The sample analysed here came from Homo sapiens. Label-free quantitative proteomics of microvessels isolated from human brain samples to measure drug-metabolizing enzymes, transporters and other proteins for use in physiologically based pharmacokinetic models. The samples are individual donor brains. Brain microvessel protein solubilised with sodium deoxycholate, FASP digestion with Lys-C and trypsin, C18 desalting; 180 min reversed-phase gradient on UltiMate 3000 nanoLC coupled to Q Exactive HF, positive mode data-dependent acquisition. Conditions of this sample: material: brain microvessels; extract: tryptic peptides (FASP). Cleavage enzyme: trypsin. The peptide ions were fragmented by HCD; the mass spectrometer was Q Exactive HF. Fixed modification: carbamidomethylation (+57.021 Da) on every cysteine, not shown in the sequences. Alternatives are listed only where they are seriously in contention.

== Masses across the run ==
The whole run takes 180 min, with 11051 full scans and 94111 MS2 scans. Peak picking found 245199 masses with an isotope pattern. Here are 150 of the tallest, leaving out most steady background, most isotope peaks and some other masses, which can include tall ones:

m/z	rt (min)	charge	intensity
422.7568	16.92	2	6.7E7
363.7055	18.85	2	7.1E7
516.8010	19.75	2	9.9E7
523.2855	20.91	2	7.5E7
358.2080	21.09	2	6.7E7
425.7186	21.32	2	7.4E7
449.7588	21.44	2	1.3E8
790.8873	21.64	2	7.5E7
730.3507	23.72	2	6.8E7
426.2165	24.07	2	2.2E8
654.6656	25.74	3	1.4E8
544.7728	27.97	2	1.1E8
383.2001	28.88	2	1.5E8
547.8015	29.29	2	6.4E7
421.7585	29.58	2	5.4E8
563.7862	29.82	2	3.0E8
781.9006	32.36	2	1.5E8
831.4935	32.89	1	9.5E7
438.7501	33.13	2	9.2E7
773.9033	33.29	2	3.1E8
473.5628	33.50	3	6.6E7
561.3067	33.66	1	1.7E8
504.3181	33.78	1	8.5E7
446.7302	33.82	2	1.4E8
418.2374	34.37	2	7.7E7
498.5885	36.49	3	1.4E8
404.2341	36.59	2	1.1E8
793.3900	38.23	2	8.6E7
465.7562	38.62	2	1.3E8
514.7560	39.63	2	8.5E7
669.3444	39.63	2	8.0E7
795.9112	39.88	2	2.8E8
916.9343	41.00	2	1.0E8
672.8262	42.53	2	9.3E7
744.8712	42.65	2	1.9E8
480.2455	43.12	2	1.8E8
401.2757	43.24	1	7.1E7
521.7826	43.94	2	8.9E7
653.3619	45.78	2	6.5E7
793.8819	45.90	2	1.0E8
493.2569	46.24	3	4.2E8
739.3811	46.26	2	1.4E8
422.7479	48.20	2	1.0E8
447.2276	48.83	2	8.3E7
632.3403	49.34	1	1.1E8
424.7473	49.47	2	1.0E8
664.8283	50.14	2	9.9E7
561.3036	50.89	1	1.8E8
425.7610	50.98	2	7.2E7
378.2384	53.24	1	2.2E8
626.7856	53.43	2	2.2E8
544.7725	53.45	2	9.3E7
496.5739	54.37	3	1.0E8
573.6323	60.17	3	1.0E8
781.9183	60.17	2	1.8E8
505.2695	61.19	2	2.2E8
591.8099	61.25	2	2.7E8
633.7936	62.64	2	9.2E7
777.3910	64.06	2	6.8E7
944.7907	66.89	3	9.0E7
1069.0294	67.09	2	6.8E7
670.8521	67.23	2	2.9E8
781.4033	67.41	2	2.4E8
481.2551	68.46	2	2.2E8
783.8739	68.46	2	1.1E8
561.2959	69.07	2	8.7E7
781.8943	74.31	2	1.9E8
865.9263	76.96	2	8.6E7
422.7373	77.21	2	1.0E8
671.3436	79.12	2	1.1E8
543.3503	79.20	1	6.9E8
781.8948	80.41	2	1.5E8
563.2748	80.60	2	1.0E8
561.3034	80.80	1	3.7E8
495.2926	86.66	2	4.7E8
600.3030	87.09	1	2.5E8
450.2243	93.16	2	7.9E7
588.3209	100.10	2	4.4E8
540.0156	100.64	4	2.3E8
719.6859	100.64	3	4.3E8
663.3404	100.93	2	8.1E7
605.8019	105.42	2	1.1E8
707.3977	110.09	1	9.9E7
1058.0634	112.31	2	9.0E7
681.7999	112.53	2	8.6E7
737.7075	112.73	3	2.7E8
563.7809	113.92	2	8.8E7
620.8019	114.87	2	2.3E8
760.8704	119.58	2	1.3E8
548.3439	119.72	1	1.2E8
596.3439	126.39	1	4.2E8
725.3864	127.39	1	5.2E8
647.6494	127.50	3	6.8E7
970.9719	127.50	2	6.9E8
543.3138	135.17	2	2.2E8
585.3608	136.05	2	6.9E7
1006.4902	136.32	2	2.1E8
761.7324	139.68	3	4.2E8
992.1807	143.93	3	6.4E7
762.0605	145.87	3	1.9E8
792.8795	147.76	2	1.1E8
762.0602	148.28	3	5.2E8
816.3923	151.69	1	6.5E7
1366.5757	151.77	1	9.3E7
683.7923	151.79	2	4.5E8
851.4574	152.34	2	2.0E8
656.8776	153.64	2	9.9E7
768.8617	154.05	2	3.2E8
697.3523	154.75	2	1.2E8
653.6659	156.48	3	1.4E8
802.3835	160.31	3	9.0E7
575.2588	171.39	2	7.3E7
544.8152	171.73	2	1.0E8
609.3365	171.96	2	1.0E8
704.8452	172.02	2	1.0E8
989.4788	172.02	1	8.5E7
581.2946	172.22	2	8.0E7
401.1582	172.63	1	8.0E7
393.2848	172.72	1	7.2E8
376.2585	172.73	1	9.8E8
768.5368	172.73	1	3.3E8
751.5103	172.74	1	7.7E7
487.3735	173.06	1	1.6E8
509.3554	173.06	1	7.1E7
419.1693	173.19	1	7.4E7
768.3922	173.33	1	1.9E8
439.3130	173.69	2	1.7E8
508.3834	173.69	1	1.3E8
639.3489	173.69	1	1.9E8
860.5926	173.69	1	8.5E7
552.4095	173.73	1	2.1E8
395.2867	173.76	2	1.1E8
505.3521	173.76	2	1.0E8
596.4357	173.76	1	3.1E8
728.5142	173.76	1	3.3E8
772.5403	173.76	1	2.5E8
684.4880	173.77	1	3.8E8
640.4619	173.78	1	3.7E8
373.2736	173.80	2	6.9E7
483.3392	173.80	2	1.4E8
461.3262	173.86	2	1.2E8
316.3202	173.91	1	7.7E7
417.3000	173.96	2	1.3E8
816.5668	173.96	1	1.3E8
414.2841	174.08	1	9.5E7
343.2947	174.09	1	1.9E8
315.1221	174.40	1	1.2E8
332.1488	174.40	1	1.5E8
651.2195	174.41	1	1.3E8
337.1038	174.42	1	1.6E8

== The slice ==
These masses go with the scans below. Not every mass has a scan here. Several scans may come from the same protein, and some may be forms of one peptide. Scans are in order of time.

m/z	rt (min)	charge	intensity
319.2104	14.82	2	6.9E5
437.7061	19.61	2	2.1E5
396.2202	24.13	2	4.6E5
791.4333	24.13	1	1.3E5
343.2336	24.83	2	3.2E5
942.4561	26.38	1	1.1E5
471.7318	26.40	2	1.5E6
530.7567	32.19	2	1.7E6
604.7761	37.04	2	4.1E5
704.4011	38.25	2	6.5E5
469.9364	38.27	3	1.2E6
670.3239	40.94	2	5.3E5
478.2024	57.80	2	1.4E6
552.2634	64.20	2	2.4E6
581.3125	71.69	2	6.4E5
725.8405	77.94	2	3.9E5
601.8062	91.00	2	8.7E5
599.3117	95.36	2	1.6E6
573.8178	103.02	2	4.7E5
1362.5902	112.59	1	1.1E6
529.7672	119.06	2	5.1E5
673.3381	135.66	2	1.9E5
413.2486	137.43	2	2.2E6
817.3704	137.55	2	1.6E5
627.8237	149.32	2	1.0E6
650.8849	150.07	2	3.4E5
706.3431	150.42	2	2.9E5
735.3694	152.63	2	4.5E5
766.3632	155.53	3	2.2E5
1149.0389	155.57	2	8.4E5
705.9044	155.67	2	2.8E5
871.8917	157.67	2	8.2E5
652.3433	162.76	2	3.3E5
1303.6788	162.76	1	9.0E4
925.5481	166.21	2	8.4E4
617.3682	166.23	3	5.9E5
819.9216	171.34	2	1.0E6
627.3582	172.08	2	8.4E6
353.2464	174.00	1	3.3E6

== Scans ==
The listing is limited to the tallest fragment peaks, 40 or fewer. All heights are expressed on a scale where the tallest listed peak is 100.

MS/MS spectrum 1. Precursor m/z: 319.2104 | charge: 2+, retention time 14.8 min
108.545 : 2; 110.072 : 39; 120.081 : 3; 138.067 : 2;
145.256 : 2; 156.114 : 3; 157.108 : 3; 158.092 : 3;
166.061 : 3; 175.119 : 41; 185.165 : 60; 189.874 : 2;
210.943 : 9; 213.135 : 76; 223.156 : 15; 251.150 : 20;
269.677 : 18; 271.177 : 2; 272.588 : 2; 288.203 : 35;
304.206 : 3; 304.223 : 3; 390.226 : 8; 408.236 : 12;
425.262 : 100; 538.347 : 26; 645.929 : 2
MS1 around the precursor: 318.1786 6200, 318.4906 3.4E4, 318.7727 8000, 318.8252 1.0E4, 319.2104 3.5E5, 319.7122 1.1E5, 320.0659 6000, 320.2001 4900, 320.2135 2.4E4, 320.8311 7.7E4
Matched peaks: -
Peptide matches: none found

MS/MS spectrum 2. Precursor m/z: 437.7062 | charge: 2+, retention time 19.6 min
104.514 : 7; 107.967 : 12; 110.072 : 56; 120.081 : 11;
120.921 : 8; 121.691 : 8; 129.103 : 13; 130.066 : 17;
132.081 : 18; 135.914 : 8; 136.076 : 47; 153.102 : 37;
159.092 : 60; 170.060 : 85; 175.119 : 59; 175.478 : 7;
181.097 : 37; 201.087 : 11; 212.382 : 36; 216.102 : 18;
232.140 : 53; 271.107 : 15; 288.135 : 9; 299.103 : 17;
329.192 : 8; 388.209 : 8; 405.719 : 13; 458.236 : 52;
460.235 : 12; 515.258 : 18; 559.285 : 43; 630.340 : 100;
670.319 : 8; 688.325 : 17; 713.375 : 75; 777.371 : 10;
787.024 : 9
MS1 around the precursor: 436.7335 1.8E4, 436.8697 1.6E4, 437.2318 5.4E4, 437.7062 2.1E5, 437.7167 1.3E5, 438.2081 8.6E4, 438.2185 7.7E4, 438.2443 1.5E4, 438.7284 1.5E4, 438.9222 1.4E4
Matched peaks: 159.092 immonium W | 175.119 y1 | 232.140 y2 | 288.135 a2 | 458.236 y4 | 559.285 y5 | 670.319 y6-H2O | 688.325 y6
Peptide matches:
#1 WETPEGR (0.99)
From: Sushi repeat-containing protein SRPX (SRPX, P78539)

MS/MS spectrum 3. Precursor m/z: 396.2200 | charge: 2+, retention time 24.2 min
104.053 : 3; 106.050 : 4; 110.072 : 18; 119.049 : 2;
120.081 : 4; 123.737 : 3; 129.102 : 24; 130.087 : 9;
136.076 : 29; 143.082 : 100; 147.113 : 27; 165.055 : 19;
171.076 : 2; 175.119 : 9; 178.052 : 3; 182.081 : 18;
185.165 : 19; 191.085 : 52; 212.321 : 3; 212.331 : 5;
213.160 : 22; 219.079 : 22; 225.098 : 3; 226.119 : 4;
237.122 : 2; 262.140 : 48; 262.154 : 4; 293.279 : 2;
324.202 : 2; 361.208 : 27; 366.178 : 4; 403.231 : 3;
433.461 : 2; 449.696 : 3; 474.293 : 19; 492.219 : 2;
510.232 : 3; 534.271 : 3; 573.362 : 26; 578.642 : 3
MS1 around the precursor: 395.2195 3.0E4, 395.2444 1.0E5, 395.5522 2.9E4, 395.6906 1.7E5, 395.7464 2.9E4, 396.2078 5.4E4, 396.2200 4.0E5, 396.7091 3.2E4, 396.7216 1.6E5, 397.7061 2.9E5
Matched peaks: 104.053 immonium M | 129.102 y1-H2O | 130.087 y1-NH3 | 147.113 y1 | 185.165 internal VL-CO | 191.085 a2 | 213.160 internal VL | 219.079 b2 | 262.140 y2 | 361.208 y3 | 474.293 y4 | 573.362 y5
Peptide matches:
#1 SMVLVDK (0.99)
From: Sushi repeat-containing protein SRPX (SRPX, P78539)

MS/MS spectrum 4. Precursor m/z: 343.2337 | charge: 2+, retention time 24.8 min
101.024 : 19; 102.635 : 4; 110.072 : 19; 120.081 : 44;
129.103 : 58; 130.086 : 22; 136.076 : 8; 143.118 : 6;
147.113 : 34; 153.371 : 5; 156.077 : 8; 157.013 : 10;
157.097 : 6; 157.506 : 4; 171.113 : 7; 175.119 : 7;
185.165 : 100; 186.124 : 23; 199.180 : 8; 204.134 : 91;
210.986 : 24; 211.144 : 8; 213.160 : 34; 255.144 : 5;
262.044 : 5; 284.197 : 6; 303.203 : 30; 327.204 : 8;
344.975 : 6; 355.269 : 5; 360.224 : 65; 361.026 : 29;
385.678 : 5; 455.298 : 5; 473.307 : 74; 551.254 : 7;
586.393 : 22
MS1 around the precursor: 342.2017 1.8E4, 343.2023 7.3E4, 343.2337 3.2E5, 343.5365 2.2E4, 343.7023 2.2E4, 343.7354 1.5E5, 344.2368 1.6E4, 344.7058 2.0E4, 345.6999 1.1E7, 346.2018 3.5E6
Matched peaks: 129.103 y1-H2O | 130.086 y1-NH3 | 143.118 internal IG-CO | 147.113 y1 | 157.097 internal GV | 171.113 internal IG | 185.165 a2 | 186.124 y2-H2O | 204.134 y2 | 213.160 b2 | 284.197 internal LIG | 303.203 y3 | 327.204 internal IGVG | 360.224 y4 | 473.307 y5 | 586.393 y6
Peptide matches:
#1 VLIGVGK (0.99)
From: Splicing factor 3B subunit 3 (SF3B3, Q15393)

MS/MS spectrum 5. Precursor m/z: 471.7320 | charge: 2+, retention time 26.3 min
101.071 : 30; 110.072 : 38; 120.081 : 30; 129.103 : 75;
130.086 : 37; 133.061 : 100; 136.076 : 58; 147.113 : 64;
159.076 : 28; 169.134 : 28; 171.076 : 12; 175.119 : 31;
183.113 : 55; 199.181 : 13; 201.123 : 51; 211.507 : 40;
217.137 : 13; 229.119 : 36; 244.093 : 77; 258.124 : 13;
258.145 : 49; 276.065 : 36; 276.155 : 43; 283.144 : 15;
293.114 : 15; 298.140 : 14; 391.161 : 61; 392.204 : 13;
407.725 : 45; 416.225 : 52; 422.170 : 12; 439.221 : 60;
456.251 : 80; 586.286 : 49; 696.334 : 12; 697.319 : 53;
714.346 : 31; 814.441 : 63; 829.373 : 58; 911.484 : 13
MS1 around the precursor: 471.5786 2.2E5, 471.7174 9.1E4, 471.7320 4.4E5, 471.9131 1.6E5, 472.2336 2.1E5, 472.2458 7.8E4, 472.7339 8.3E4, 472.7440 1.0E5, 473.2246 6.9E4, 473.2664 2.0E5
Matched peaks: 101.071 immonium Q | 120.081 immonium F | 129.103 y1-H2O | 130.086 y1-NH3 | 136.076 immonium Y | 147.113 y1 | 201.123 a2 | 229.119 b2 | 258.145 y2-H2O | 276.155 y2 | 391.161 internal DQF | 439.221 y3 | 586.286 y4 | 696.334 y5-H2O | 697.319 y5-NH3 | 714.346 y5 | 829.373 y6
Peptide matches:
#1 LDQFYEK (0.99)
From: Sushi repeat-containing protein SRPX (SRPX, P78539) (or a close relative)

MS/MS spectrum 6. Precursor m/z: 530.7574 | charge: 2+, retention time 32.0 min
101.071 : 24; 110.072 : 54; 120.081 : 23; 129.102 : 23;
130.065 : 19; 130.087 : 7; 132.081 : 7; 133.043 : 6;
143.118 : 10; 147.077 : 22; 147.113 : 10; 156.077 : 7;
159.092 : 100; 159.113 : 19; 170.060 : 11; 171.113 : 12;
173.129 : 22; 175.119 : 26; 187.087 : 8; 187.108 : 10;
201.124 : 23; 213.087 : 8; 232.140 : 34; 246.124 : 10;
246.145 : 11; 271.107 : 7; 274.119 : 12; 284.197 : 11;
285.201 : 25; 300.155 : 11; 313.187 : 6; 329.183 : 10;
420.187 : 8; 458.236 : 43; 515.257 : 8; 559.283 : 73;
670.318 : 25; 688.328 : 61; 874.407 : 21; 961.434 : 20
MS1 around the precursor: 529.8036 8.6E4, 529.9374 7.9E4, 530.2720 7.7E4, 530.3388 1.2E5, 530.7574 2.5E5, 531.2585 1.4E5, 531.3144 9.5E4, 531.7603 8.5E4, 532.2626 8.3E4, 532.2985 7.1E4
Relative to scan 2, this peptide measures about 186.10 Da heavier. The peaks in common include scan 2's y1, y2, y4, y5 and y6.
Matched peaks: 159.092 immonium W | 159.113 a2 | 175.119 y1 | 187.108 b2 | 232.140 y2 | 246.124 internal SW-CO | 274.119 internal SW | 458.236 y4 | 559.283 y5 | 670.318 y6-H2O | 688.328 y6 | 874.407 y7 | 961.434 y8
Peptide matches:
#1 VSWETPEGR (0.99)
From: Sushi repeat-containing protein SRPX (SRPX, P78539)

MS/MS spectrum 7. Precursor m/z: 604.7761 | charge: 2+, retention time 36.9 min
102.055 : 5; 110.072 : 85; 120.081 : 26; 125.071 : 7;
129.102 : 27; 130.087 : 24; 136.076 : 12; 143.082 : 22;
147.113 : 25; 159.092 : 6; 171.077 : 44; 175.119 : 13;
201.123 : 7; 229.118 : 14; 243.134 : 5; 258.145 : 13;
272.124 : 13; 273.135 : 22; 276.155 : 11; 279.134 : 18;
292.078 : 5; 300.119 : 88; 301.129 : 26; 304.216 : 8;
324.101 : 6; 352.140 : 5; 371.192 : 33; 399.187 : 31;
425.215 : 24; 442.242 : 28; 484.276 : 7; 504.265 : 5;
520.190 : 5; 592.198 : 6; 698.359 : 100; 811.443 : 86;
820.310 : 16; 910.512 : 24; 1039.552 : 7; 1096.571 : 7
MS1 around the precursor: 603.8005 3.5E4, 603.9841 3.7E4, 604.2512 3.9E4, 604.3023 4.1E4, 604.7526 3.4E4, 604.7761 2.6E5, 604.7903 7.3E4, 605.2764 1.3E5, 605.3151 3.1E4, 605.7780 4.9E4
Matched peaks: 102.055 immonium E | 110.072 immonium H | 129.102 y1-H2O | 130.087 y1-NH3 | 136.076 immonium Y | 147.113 y1 | 258.145 y2-H2O | 273.135 a2 | 276.155 y2 | 301.129 b2 | 504.265 y4 | 520.190 internal CMID | 592.198 b4 | 820.310 b6
Peptide matches:
#1 HYCMIDIEK (0.99)
From: Desmoplakin (DSP, P15924)

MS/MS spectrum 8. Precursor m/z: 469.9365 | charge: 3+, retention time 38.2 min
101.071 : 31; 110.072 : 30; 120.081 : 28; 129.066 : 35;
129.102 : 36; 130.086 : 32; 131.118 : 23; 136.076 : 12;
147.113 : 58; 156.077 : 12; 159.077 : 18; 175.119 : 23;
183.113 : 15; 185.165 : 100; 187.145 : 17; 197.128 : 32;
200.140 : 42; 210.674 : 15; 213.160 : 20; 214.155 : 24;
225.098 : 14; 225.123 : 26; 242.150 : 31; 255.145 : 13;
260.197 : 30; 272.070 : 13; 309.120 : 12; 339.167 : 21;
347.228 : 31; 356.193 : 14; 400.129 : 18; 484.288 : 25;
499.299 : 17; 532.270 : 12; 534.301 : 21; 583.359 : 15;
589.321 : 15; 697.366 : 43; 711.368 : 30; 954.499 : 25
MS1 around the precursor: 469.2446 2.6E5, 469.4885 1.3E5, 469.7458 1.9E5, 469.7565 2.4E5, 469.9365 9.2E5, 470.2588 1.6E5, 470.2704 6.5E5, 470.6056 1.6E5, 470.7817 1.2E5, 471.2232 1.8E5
Matched peaks: 101.071 immonium Q | 110.072 immonium H | 129.102 y1-H2O | 130.086 y1-NH3 | 147.113 y1 | 185.165 a2 | 213.160 b2 | 260.197 y2 | 347.228 y3 | 356.193 internal QLN | 484.288 y4 | 534.301 y9++ | 583.359 y5 | 589.321 y10-H2O++ | 954.499 y8
Peptide matches:
#1 VIQLNEQVHSLK (0.99)
From: Microtubule-associated protein RP/EB family member 2 (MAPRE2, Q15555)

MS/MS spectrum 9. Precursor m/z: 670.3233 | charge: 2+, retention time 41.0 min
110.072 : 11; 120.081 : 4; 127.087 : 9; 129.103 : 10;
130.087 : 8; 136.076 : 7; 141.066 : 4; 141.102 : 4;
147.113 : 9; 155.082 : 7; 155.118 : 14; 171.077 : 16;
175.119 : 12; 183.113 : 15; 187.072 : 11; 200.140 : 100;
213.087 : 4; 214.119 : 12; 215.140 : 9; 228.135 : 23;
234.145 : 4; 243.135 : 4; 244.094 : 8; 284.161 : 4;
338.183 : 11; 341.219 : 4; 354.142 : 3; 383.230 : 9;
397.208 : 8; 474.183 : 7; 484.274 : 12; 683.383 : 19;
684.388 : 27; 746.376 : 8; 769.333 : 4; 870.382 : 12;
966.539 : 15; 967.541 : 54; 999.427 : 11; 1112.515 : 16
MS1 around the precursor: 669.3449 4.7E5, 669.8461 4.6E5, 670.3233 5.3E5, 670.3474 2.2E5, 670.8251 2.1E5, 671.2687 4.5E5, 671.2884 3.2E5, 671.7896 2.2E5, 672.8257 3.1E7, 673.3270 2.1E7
Matched peaks: 129.103 y1-H2O | 130.087 y1-NH3 | 136.076 immonium Y | 147.113 y1 | 200.140 a2 | 228.135 b2 | 234.145 y2 | 341.219 b3 | 397.208 y3 | 474.183 internal ETEN | 769.333 y6 | 870.382 y7 | 999.427 y8 | 1112.515 y9
Peptide matches:
#1 NILETENEYSK (0.99)
From: Isoform 1 of Rho guanine nucleotide exchange factor 7 (ARHGEF7, Q14155-1) (or a close relative)

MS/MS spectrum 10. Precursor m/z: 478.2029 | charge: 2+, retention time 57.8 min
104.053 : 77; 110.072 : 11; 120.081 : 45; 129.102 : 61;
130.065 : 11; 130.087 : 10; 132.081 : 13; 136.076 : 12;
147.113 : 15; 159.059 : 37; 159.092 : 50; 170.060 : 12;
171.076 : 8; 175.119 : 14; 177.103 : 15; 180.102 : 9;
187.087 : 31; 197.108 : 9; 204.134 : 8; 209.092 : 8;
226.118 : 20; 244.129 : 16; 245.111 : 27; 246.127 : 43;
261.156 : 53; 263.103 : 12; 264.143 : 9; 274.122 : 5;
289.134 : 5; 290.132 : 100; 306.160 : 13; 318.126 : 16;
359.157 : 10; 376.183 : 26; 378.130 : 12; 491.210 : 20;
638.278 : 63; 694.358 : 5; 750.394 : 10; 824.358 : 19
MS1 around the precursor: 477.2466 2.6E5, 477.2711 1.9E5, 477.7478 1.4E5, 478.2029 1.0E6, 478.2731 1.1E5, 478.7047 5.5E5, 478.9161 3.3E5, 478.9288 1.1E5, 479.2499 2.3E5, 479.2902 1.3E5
Matched peaks: 104.053 immonium M | 120.081 immonium F | 129.102 y1-H2O | 130.087 y1-NH3 | 147.113 y1 | 159.092 immonium W | 244.129 y2-NH3 | 261.156 y2 | 263.103 internal FD | 290.132 a2 | 318.126 b2 | 359.157 y3-NH3 | 376.183 y3 | 378.130 internal FDD | 491.210 y4 | 638.278 y5 | 824.358 y6
Peptide matches:
#1 MWFDDNK (0.99)
From: Tetraspanin-9 (TSPAN9, O75954)

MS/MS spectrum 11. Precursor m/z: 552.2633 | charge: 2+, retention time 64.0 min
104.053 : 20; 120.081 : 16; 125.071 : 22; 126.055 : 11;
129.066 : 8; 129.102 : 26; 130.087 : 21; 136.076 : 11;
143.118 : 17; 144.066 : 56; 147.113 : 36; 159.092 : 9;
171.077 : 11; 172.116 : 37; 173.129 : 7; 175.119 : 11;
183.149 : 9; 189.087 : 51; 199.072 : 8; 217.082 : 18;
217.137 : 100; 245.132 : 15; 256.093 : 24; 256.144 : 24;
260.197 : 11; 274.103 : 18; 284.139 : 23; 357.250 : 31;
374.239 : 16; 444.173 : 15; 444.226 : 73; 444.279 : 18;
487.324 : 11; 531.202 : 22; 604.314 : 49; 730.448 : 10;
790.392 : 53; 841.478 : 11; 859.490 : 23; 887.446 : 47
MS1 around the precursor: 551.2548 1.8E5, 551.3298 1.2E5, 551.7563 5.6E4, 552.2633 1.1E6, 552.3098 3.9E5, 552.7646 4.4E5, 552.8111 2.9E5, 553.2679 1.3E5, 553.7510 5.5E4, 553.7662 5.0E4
Matched peaks: 129.102 y1-H2O | 130.087 y1-NH3 | 147.113 y1 | 159.092 immonium W | 189.087 a2 | 199.072 b2-H2O | 217.082 b2 | 256.144 internal PW-CO | 260.197 y2 | 284.139 internal PW | 357.250 y3 | 444.173 internal PWC | 444.226 y7++ | 444.279 y4 | 531.202 internal PWCS | 604.314 y5 | 790.392 y6 | 887.446 y7
Peptide matches:
#1 DTPWCSPIK (0.99)
From: Sushi repeat-containing protein SRPX (SRPX, P78539)

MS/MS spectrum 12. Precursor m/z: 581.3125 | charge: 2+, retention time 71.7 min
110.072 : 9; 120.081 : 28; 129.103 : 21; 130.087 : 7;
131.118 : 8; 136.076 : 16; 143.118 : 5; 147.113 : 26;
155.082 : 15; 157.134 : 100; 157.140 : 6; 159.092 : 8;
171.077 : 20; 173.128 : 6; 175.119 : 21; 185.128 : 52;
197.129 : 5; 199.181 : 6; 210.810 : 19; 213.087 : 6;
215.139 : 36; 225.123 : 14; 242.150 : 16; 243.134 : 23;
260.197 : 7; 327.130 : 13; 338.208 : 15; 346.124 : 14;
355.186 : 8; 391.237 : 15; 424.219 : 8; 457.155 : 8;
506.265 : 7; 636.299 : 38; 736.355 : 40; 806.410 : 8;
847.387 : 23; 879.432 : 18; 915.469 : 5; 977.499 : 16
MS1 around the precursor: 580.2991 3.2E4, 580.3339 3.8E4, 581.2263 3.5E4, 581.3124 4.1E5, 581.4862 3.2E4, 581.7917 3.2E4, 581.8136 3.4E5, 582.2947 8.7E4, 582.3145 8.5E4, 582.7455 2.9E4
Matched peaks: 129.103 y1-H2O | 130.087 y1-NH3 | 147.113 y1 | 157.134 a2 | 185.128 b2 | 242.150 internal LQ | 260.197 y2 | 346.124 internal TED | 391.237 y3 | 506.265 y4 | 736.355 y6 | 847.387 y7-NH3 | 977.499 y8
Peptide matches:
#1 AILQTEDMLK (0.99)
From: Desmoplakin (DSP, P15924)

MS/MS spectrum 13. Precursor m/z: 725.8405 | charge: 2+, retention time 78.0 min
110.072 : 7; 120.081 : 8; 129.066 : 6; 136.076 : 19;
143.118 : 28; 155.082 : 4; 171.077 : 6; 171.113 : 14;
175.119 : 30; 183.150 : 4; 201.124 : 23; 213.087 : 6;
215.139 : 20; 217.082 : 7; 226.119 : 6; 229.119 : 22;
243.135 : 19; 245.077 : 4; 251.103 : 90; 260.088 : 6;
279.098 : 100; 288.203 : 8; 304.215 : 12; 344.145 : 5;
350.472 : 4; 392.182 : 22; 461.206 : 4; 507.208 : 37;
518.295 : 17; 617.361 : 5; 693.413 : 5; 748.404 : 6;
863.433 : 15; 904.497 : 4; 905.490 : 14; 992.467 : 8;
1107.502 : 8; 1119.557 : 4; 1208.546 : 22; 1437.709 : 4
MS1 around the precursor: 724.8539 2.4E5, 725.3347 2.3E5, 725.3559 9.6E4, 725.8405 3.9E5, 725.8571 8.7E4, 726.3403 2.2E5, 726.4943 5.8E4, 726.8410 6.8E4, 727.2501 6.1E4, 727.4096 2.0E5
Matched peaks: 175.119 y1 | 215.139 a2 | 243.135 b2 | 288.203 y2 | 461.206 internal MVTE | 518.295 y4 | 617.361 y5 | 748.404 y6 | 863.433 y7 | 992.467 y8 | 1107.502 y9 | 1208.546 y10
Peptide matches:
#1 LETDEDMVTEIR (0.99)
From: Splicing factor 3B subunit 3 (SF3B3, Q15393)

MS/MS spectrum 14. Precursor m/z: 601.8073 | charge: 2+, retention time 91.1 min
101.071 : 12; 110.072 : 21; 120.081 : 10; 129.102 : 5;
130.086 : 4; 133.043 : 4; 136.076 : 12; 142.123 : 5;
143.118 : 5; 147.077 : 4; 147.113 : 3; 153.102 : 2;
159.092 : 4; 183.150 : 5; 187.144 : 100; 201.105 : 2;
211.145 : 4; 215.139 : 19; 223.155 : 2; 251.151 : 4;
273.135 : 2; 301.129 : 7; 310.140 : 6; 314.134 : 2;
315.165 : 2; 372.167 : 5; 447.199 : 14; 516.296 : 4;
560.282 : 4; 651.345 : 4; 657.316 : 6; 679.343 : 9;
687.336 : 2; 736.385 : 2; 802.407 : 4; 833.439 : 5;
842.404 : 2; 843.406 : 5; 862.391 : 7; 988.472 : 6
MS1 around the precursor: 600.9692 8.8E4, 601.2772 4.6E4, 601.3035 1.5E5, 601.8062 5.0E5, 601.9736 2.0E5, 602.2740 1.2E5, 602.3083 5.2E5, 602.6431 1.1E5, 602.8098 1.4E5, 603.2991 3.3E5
Matched peaks: 101.071 immonium Q | 110.072 immonium H | 136.076 immonium Y | 147.077 y1 | 187.144 a2 | 215.139 b2 | 223.155 internal LH-CO | 251.151 internal LH | 273.135 internal HY-CO | 301.129 internal HY | 310.140 y2 | 447.199 y3 | 560.282 y4 | 802.407 y6 | 988.472 y8
Peptide matches:
#1 TIADLELHYQ (0.99)
From: Desmoplakin (DSP, P15924)

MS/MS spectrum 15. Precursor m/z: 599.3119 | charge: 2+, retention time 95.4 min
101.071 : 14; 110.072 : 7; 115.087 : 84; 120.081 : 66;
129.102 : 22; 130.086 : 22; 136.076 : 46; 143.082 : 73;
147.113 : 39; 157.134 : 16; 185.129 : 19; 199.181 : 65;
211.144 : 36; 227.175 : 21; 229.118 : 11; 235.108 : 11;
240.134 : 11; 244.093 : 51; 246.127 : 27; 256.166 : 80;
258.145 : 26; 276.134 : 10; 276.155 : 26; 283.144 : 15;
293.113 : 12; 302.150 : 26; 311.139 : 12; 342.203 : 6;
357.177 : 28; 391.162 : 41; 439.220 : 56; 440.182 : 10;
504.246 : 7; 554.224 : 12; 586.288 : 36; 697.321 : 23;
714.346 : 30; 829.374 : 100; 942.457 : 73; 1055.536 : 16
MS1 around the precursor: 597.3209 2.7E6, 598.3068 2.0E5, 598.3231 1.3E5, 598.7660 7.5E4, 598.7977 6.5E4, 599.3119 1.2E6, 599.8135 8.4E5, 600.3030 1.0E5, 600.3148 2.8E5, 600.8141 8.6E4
Against scan 5, this peptide measures about 255.16 Da heavier. Shared peaks include scan 5's y1, y2, y3, y4, y5 and y6.
Matched peaks: 101.071 immonium Q | 115.087 a2 | 120.081 immonium F | 129.102 y1-H2O | 130.086 y1-NH3 | 136.076 immonium Y | 143.082 b2 | 147.113 y1 | 157.134 internal AL-CO | 185.129 internal AL | 199.181 internal LL-CO | 227.175 internal LL | 229.118 internal LD | 244.093 internal DQ | 256.166 b3 | 258.145 y2-H2O | 276.134 internal QF | 276.155 y2 | 283.144 internal FY-CO | 293.113 internal YE | 311.139 internal FY | 342.203 internal LLD | 357.177 internal LDQ | 391.162 internal DQF | 439.220 y3 | 440.182 internal FYE | 504.246 internal LDQF | 554.224 internal DQFY | 586.288 y4 | 697.321 y5-NH3 | 714.346 y5 | 829.374 y6 | 942.457 y7 | 1055.536 y8
Peptide matches:
#1 AALLDQFYEK (0.99)
From: Sushi repeat-containing protein SRPX (SRPX, P78539)

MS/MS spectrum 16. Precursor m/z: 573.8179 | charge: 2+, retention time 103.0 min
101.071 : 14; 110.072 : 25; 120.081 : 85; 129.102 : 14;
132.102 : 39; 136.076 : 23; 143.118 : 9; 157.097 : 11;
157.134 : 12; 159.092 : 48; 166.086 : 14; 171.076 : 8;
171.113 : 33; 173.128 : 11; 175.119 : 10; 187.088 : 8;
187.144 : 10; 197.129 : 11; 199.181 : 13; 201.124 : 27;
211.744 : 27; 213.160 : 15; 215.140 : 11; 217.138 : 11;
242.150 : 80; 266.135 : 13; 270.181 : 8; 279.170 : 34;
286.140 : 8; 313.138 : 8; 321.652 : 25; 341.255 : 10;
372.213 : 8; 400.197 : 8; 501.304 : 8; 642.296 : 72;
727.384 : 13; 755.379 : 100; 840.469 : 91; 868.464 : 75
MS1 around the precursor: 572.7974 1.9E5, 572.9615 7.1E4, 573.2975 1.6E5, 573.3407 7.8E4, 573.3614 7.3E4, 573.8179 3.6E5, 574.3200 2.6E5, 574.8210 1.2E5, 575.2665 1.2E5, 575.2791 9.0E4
Matched peaks: 101.071 immonium Q | 120.081 immonium F | 166.086 y1 | 242.150 internal QL | 279.170 y2 | 313.138 b5-NH3++ | 321.652 b5++ | 400.197 b3 | 642.296 b5 | 727.384 a6 | 755.379 b6 | 840.469 a7 | 868.464 b7
Peptide matches:
#1 RNENQLIIF (0.98)
From: Splicing factor 3B subunit 3 (SF3B3, Q15393)

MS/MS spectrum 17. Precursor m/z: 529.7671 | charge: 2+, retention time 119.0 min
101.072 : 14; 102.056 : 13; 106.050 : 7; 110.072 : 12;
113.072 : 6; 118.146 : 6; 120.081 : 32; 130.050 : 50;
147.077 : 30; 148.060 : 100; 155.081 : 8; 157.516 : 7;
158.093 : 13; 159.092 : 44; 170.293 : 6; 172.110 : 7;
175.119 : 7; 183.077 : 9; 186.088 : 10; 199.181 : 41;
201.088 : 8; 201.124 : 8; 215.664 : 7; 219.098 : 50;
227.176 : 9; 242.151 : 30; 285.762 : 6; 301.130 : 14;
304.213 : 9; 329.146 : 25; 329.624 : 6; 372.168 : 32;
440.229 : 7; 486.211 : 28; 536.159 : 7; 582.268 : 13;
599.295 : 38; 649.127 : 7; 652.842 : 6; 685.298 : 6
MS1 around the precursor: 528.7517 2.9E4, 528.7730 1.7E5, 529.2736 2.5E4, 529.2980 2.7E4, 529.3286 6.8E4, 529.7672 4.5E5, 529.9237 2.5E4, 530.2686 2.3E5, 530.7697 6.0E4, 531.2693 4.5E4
Matched peaks: 101.072 immonium Q | 102.056 immonium E | 130.050 y1-H2O | 148.060 y1 | 158.093 a2 | 159.092 immonium W | 186.088 b2 | 199.181 internal II-CO | 201.088 y2-H2O | 219.098 y2 | 227.176 internal II | 242.151 internal IQ | 301.130 internal WN | 329.146 y3-H2O | 372.168 b3 | 486.211 b4 | 582.268 b5-NH3 | 599.295 b5
Peptide matches:
#1 NAWNIIQAE (0.99)
From: Tetraspanin-9 (TSPAN9, O75954)

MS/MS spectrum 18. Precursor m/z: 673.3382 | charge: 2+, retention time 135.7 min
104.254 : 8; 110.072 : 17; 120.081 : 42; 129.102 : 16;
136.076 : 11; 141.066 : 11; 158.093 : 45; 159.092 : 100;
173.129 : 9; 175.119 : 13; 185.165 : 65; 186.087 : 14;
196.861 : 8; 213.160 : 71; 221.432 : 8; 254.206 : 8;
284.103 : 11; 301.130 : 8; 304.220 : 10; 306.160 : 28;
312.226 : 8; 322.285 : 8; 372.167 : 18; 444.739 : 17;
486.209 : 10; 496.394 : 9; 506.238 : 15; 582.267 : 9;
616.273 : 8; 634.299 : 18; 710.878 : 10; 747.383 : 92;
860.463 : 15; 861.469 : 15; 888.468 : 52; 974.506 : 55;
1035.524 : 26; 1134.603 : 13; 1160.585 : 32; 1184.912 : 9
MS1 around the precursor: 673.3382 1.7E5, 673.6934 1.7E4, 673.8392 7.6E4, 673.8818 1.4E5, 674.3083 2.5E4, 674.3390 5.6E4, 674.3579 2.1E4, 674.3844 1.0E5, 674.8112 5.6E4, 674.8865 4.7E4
Against scan 17, the neutral mass is about 287.14 Da heavier. The peaks in common include scan 17's b2, b3 and b4. Moved by the same mass: that scan's y2 to 506.238 (y4 here).
Matched peaks: 158.093 a2 | 159.092 immonium W | 175.119 y1 | 186.087 b2 | 301.130 internal WN | 306.160 y2 | 372.167 b3 | 486.209 b4 | 506.238 y4 | 582.267 b5-NH3 | 634.299 y5 | 747.383 y6 | 860.463 y7 | 861.469 y7 isotope | 974.506 y8 | 1160.585 y9
Peptide matches:
#1 NAWNIIQAEMR (0.99)
From: Tetraspanin-9 (TSPAN9, O75954)

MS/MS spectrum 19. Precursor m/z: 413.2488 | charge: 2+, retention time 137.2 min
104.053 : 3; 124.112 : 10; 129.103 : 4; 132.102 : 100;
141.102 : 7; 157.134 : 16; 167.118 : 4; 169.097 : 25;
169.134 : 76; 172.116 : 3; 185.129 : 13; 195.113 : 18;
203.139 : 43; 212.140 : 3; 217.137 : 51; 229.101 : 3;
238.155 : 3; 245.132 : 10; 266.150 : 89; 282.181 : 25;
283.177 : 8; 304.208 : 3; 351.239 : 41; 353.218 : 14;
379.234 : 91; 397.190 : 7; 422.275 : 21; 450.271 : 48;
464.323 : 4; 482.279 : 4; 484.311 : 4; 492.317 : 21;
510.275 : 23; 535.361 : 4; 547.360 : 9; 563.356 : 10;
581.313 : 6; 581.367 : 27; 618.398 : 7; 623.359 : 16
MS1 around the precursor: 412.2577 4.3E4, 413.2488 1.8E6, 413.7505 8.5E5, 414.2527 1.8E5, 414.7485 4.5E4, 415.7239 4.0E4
Matched peaks: 104.053 immonium M | 132.102 y1 | 185.129 y2-H2O | 203.139 y2 | 217.137 a2 | 245.132 b2 | 266.150 internal PPA | 282.181 internal PAL | 353.218 internal PALA | 379.234 internal PPAL | 397.190 internal MPPA | 450.271 internal PPALA | 482.279 a5 | 484.311 y5 | 510.275 b5 | 581.367 y6 | 623.359 b6
Peptide matches:
#1 IMPPALAL (0.99)
From: Sushi repeat-containing protein SRPX (SRPX, P78539)

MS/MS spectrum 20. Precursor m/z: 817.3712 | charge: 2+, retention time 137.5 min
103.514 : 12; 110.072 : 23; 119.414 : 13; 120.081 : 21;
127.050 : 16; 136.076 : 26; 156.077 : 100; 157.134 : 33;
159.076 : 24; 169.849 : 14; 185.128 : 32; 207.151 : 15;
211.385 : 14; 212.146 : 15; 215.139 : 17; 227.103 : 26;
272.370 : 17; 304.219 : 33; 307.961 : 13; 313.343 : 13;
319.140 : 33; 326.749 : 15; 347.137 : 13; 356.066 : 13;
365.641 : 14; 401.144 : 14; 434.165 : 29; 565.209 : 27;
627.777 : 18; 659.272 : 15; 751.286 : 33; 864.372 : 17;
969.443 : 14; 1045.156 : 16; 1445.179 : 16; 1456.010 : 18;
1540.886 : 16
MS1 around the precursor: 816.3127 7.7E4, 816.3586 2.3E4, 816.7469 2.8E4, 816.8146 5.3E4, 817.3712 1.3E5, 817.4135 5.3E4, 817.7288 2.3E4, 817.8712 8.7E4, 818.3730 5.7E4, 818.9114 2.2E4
Matched peaks: 110.072 immonium H | 136.076 immonium Y | 156.077 y1 | 157.134 a2 | 185.128 b2 | 319.140 y2 | 434.165 y3 | 565.209 y4 | 751.286 y5 | 864.372 y6
Peptide matches:
#1 IAENNDLLWMDYH (0.99)
From: Myc box-dependent-interacting protein 1 (BIN1, O00499)

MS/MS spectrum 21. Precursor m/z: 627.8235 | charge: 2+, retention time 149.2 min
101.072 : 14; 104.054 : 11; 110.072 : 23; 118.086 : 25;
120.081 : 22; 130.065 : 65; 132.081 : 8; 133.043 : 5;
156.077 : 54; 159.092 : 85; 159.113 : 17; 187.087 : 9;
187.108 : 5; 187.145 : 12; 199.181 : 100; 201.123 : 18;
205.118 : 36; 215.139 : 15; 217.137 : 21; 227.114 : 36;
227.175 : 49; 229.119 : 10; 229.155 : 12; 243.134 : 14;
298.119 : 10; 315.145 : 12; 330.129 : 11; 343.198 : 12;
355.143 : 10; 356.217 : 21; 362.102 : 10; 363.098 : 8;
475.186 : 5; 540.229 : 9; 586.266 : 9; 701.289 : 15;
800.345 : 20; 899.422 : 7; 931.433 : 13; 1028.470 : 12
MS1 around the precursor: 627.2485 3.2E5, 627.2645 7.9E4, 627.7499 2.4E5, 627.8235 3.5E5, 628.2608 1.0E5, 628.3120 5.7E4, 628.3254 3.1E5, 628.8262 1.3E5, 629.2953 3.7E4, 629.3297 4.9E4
Matched peaks: 104.054 immonium M | 110.072 immonium H | 156.077 y1 | 199.181 a2 | 201.123 internal EV-CO | 215.139 internal LE-CO | 227.114 y2 | 227.175 b2 | 229.119 internal EV | 243.134 internal LE | 330.129 internal VDD | 356.217 b3 | 362.102 internal DDM | 475.186 internal DDML | 586.266 y5 | 701.289 y6 | 899.422 y8 | 1028.470 y9
Peptide matches:
#1 LLEVVDDMLAH (0.99)
From: EH domain-containing protein 3 (EHD3, Q9NZN3)

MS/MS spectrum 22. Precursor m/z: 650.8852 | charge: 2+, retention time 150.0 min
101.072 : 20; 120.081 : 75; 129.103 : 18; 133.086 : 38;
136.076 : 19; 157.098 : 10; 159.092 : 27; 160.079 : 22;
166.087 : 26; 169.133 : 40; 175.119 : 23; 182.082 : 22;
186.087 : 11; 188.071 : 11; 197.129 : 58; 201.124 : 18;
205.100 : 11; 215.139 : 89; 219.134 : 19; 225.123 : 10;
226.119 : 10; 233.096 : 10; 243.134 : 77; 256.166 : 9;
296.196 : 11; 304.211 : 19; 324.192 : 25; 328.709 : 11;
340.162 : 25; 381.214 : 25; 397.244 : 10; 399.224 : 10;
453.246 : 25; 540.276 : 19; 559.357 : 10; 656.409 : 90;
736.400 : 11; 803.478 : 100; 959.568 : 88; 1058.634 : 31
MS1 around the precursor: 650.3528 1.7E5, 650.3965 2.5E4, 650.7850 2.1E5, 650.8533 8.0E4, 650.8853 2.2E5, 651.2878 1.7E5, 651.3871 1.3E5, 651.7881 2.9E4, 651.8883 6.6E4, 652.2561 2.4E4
Matched peaks: 120.081 immonium F | 129.103 internal VG-CO | 157.098 internal VG | 175.119 y1 | 215.139 a2 | 225.123 b2-H2O | 243.134 b2 | 256.166 internal VGV | 324.192 b3-H2O | 328.709 y6++ | 381.214 b4-H2O | 399.224 b4 | 559.357 y5 | 656.409 y6 | 803.478 y7 | 959.568 y9 | 1058.634 y10
Peptide matches:
#1 ELVGVFPTLIGR (0.99)
From: Sushi repeat-containing protein SRPX (SRPX, P78539)

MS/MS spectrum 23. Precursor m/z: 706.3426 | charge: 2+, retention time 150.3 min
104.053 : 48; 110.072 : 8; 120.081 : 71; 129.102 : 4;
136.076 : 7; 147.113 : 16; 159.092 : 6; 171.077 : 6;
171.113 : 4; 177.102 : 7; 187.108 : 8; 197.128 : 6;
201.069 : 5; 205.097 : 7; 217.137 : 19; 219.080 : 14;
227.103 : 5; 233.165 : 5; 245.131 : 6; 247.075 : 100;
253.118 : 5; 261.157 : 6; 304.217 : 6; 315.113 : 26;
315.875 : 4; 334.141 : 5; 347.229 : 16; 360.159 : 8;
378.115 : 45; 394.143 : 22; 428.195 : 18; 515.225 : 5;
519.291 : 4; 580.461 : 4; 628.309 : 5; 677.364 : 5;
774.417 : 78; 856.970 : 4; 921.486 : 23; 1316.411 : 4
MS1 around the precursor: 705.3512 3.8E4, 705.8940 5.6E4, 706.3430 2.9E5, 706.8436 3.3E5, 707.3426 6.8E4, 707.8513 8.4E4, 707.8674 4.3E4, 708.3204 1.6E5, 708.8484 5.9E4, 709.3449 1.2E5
Matched peaks: 104.053 immonium M | 120.081 immonium F | 129.102 y1-H2O | 147.113 y1 | 217.137 internal ML-CO | 219.080 a2 | 245.131 internal ML | 247.075 b2 | 315.113 internal PGC | 347.229 y3 | 360.159 internal DML | 378.115 b3 | 428.195 internal PGCI | 515.225 internal PGCIS | 628.309 internal PGCISL | 677.364 y6 | 774.417 y7 | 921.486 y8
Peptide matches:
#1 MDMLFPGCISLK (0.99)
From: Microtubule-associated protein RP/EB family member 2 (MAPRE2, Q15555)

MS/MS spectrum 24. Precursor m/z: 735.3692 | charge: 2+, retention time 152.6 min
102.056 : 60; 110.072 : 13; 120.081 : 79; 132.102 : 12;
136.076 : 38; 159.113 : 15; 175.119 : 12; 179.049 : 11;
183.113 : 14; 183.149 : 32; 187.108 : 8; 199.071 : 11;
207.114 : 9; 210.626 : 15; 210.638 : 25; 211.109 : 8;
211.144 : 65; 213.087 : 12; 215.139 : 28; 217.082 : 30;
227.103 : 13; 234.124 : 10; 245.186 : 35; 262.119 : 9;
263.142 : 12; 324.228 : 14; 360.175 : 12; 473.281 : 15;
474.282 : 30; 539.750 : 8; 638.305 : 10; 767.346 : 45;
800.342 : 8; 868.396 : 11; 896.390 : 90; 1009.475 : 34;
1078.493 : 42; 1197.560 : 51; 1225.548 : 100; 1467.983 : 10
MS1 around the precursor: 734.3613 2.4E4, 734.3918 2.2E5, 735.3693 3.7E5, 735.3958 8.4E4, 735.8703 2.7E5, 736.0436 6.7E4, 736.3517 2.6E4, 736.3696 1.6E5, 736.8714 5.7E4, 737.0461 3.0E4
Matched peaks: 102.056 immonium E | 120.081 immonium F | 132.102 y1 | 136.076 immonium Y | 199.071 internal SE-H2O | 217.082 internal SE | 234.124 internal FN-CO | 245.186 y2 | 262.119 internal FN | 539.750 b9-H2O++ | 638.305 b5 | 767.346 b6 | 868.396 a7 | 896.390 b7 | 1009.475 b8 | 1078.493 b9-H2O | 1197.560 a10 | 1225.548 b10
Peptide matches:
#1 RGYFNEELSEIL (0.99)
From: Desmoplakin (DSP, P15924)

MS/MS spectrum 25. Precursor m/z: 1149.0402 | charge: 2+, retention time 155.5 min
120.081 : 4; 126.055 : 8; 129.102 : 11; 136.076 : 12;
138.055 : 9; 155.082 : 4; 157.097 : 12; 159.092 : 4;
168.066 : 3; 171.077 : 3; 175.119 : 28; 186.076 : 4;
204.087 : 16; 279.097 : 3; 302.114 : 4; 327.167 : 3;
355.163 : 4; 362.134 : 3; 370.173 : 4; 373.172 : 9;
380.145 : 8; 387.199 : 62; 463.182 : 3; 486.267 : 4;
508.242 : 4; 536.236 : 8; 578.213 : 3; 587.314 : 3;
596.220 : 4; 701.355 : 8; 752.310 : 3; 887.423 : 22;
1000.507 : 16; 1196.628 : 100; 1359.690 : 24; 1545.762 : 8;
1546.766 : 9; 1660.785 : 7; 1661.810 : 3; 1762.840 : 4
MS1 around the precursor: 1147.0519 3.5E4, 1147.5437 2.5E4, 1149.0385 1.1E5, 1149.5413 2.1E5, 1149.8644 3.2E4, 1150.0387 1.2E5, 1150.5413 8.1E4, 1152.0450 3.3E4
Matched peaks: 129.102 a2 | 136.076 immonium Y | 157.097 b2 | 159.092 immonium W | 175.119 y1 | 279.097 internal DY | 302.114 internal DW | 355.163 b4-H2O | 362.134 internal TDY-H2O | 370.173 y3-NH3 | 373.172 b4 | 380.145 internal TDY | 387.199 y3 | 486.267 y4 | 508.242 a5 | 536.236 b5 | 587.314 y5 | 701.355 y6 | 752.310 b7 | 887.423 y8 | 1000.507 y9 | 1196.628 y11 | 1359.690 y12 | 1545.762 y13 | 1546.766 y13 isotope | 1660.785 y14
Peptide matches:
#1 GVTDYTDWYPVLGENTVPDR (0.99)
From: Tetraspanin-9 (TSPAN9, O75954)

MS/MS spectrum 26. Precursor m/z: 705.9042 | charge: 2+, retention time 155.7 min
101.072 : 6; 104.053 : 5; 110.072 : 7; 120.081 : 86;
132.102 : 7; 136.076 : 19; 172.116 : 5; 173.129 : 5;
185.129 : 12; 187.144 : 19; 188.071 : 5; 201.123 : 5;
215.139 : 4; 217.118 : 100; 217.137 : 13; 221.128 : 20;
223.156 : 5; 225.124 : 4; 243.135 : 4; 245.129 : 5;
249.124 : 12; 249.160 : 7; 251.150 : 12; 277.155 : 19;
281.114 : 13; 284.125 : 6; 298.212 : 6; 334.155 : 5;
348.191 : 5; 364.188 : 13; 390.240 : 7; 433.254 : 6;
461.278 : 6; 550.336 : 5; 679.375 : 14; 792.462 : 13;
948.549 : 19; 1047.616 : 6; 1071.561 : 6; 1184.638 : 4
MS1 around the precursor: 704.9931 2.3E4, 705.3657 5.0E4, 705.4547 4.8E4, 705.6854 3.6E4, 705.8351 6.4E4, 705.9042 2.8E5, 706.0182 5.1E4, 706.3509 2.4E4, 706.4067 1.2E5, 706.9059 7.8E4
Matched peaks: 110.072 immonium H | 120.081 immonium F | 173.129 internal TV-CO | 187.144 internal IT-CO | 201.123 internal TV | 215.139 internal IT | 217.118 y2 | 223.156 a2 | 225.124 internal EL-H2O | 243.135 internal EL | 245.129 internal FP | 251.150 b2 | 364.188 y3 | 433.254 b4-H2O | 550.336 b5 | 679.375 b6 | 792.462 b7 | 948.549 b9 | 1047.616 b10
Peptide matches:
#1 HITVVELVGVFPT (0.99)
From: Sushi repeat-containing protein SRPX (SRPX, P78539)

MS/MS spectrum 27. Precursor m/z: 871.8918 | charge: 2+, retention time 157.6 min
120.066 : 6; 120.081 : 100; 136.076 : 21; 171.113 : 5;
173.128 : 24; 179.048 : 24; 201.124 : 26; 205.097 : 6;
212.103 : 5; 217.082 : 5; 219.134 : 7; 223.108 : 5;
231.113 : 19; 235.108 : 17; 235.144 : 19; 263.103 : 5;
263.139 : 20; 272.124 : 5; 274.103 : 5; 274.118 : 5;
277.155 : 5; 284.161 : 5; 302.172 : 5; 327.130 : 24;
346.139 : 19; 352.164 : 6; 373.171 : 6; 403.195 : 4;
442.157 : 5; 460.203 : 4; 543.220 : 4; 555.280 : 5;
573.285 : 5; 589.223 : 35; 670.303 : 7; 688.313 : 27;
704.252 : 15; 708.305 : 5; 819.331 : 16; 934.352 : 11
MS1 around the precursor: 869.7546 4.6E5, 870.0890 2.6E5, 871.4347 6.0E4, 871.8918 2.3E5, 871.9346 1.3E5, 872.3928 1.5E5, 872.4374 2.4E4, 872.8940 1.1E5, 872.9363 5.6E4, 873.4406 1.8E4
Matched peaks: 120.066 y1 | 120.081 immonium F | 201.124 y2-H2O | 219.134 y2 | 272.124 b3 | 274.103 internal GDT | 302.172 y3-H2O | 327.130 internal DPN | 373.171 b4 | 442.157 internal DPND | 460.203 b5 | 555.280 b6-H2O | 573.285 b6 | 589.223 internal PNDFD | 670.303 b7-H2O | 688.313 b7
Peptide matches:
#1 VGDTSLDPNDFDFTVT (0.90)
From: Methyl-CpG-binding protein 2 (MECP2, P51608)

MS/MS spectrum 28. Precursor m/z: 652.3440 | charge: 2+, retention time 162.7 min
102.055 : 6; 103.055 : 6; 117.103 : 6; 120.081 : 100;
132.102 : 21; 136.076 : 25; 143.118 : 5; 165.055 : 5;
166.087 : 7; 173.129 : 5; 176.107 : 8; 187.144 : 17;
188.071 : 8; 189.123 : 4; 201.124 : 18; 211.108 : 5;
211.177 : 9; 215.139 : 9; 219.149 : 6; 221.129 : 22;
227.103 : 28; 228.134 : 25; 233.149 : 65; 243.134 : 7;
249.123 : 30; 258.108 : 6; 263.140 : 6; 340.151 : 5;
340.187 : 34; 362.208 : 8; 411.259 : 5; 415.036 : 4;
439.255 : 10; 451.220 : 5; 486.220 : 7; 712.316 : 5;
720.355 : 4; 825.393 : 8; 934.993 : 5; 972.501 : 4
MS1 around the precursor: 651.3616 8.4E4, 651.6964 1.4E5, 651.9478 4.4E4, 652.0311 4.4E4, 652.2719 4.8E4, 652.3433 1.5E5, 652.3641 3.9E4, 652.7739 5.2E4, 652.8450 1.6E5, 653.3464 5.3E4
Matched peaks: 102.055 immonium E | 120.081 immonium F | 132.102 y1 | 211.108 b2-NH3 | 215.139 y2-H2O | 221.129 internal FT-CO | 227.103 internal EP | 228.134 b2 | 233.149 y2 | 243.134 internal EL | 249.123 internal FT | 258.108 internal QE | 340.151 b3-NH3 | 340.187 internal PEL | 362.208 y3-H2O | 439.255 internal PELV | 486.220 b4 | 712.316 b6 | 825.393 b7
Peptide matches:
#1 VQEEPELVFTL (0.99)
From: Peptidyl-prolyl cis-trans isomerase FKBP8 (FKBP8, Q14318)

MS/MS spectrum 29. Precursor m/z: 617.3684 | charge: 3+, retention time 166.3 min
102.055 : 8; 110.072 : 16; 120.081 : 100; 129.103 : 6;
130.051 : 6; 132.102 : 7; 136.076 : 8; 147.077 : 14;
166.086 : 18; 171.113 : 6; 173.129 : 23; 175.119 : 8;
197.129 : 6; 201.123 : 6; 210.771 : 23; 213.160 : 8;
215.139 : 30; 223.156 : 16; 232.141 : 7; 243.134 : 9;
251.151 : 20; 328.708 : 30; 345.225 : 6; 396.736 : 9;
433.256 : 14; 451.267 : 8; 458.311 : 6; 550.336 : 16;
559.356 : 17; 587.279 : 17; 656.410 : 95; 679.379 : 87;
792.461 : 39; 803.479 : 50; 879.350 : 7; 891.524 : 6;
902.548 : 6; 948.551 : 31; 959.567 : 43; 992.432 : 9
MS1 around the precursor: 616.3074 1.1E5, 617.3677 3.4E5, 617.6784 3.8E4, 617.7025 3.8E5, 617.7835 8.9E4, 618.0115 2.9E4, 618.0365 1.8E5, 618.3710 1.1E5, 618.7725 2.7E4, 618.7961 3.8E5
Against scan 26, this peptide measures about 439.29 Da heavier. Recurring here: that scan's b2, b5, b6, b7 and b9. Shifted by that mass: that scan's y2 to 656.410 (y6 here), y3 to 803.479 (y7 here).
Matched peaks: 102.055 immonium E | 110.072 immonium H | 120.081 immonium F | 171.113 internal IG | 173.129 internal TV-CO | 175.119 y1 | 197.129 internal IT-H2O | 201.123 internal TV | 213.160 internal LV | 215.139 internal IT | 223.156 a2 | 232.141 y2 | 243.134 internal EL | 251.151 b2 | 328.708 y6++ | 345.225 y3 | 396.736 b7++ | 433.256 b4-H2O | 451.267 b4 | 458.311 y4 | 550.336 b5 | 559.356 y5 | 656.410 y6 | 679.379 b6 | 792.461 b7 | 803.479 y7 | 891.524 b8 | 902.548 y8 | 948.551 b9 | 959.567 y9
Peptide matches:
#1 HITVVELVGVFPTLIGR (0.99)
From: Sushi repeat-containing protein SRPX (SRPX, P78539)

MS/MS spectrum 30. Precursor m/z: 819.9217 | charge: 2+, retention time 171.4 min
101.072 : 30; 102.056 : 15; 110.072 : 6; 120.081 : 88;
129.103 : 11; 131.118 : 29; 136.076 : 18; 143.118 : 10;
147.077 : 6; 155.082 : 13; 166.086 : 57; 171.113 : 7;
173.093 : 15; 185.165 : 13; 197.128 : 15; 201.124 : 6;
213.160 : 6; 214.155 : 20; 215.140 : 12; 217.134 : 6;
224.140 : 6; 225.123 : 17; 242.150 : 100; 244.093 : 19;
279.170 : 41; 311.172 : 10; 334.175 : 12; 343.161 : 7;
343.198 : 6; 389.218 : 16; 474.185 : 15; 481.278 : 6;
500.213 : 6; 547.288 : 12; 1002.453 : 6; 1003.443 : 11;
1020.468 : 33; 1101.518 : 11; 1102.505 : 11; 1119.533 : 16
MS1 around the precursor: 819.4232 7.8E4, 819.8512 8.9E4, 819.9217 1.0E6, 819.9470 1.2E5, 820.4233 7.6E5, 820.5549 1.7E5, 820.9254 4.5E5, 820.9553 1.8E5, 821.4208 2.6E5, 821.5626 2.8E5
Matched peaks: 101.072 immonium Q | 102.056 immonium E | 120.081 immonium F | 166.086 y1 | 185.165 internal VL-CO | 213.160 internal VL | 214.155 a2 | 224.140 b2-H2O | 225.123 b2-NH3 | 242.150 b2 | 244.093 internal EN | 279.170 y2 | 343.161 internal NEV | 343.198 b3 | 389.218 y3-H2O | 474.185 internal TENE | 547.288 b5 | 1002.453 b9-H2O | 1003.443 b9-NH3 | 1020.468 b9 | 1101.518 b10-H2O | 1102.505 b10-NH3 | 1119.533 b10
Peptide matches:
#1 LQTGFTENEVLQIF (0.99)
From: AP2-associated protein kinase 1 (AAK1, Q2M2I8)

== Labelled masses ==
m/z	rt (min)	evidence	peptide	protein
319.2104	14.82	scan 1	no label	-
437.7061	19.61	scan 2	WETPEGR	SRPX
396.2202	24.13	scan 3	SMVLVDK	SRPX
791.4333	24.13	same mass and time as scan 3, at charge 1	SMVLVDK	SRPX
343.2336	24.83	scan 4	VLIGVGK	SF3B3
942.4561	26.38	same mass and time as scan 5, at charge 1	LDQFYEK	SRPX (or a close relative)
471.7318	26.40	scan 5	LDQFYEK	SRPX (or a close relative)
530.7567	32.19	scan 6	VSWETPEGR	SRPX
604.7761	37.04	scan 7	HYCMIDIEK	DSP
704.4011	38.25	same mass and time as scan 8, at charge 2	VIQLNEQVHSLK	MAPRE2
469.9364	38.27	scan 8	VIQLNEQVHSLK	MAPRE2
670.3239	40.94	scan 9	NILETENEYSK	ARHGEF7 (or a close relative)
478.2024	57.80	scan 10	MWFDDNK	TSPAN9
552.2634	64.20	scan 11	DTPWCSPIK	SRPX
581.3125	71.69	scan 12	AILQTEDMLK	DSP
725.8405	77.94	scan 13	LETDEDMVTEIR	SF3B3
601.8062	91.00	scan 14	TIADLELHYQ	DSP
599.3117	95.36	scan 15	AALLDQFYEK	SRPX
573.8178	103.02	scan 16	RNENQLIIF	SF3B3
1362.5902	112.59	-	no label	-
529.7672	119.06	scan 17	NAWNIIQAE	TSPAN9
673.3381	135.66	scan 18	NAWNIIQAEMR	TSPAN9
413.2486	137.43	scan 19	IMPPALAL	SRPX
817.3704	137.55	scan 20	IAENNDLLWMDYH	BIN1
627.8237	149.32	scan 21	LLEVVDDMLAH	EHD3
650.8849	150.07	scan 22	ELVGVFPTLIGR	SRPX
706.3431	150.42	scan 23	MDMLFPGCISLK	MAPRE2
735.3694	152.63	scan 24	RGYFNEELSEIL	DSP
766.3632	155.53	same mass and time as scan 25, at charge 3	GVTDYTDWYPVLGENTVPDR	TSPAN9
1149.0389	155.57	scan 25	GVTDYTDWYPVLGENTVPDR	TSPAN9
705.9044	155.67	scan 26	HITVVELVGVFPT	SRPX
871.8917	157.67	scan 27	VGDTSLDPNDFDFTVT	MECP2
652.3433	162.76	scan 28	VQEEPELVFTL	FKBP8
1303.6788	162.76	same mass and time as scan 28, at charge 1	VQEEPELVFTL	FKBP8
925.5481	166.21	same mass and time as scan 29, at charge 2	HITVVELVGVFPTLIGR	SRPX
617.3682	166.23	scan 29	HITVVELVGVFPTLIGR	SRPX
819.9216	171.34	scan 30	LQTGFTENEVLQIF	AAK1
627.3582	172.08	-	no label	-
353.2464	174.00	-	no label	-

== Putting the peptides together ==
- Scans 2, 3, 5, 6, 11, 15, 19, 22, 26 and 29: 10 peptides of Sushi repeat-containing protein SRPX (SRPX, P78539). These scans cover residues 53-61, 201-209, 330-339, 373-389, 394-401 and 415-421 of its 464 residues. 1 of the peptides could also come from a close relative.
- Scans 4, 13 and 16: 3 peptides of Splicing factor 3B subunit 3 (SF3B3, Q15393). These scans cover residues 315-326, 959-965 and 1016-1024 of its 1217 residues.
- Scans 7, 12, 14 and 24: 4 peptides of Desmoplakin (DSP, P15924). These scans cover residues 551-559, 579-588, 776-785 and 2394-2405 of its 2871 residues.
- Scans 8 and 23: 2 peptides of Microtubule-associated protein RP/EB family member 2 (MAPRE2, Q15555). These scans cover residues 91-102 and 244-255 of its 327 residues.
- Scans 10, 17, 18 and 25: 4 peptides of Tetraspanin-9 (TSPAN9, O75954). These scans cover residues 136-146, 149-168 and 196-202 of its 239 residues.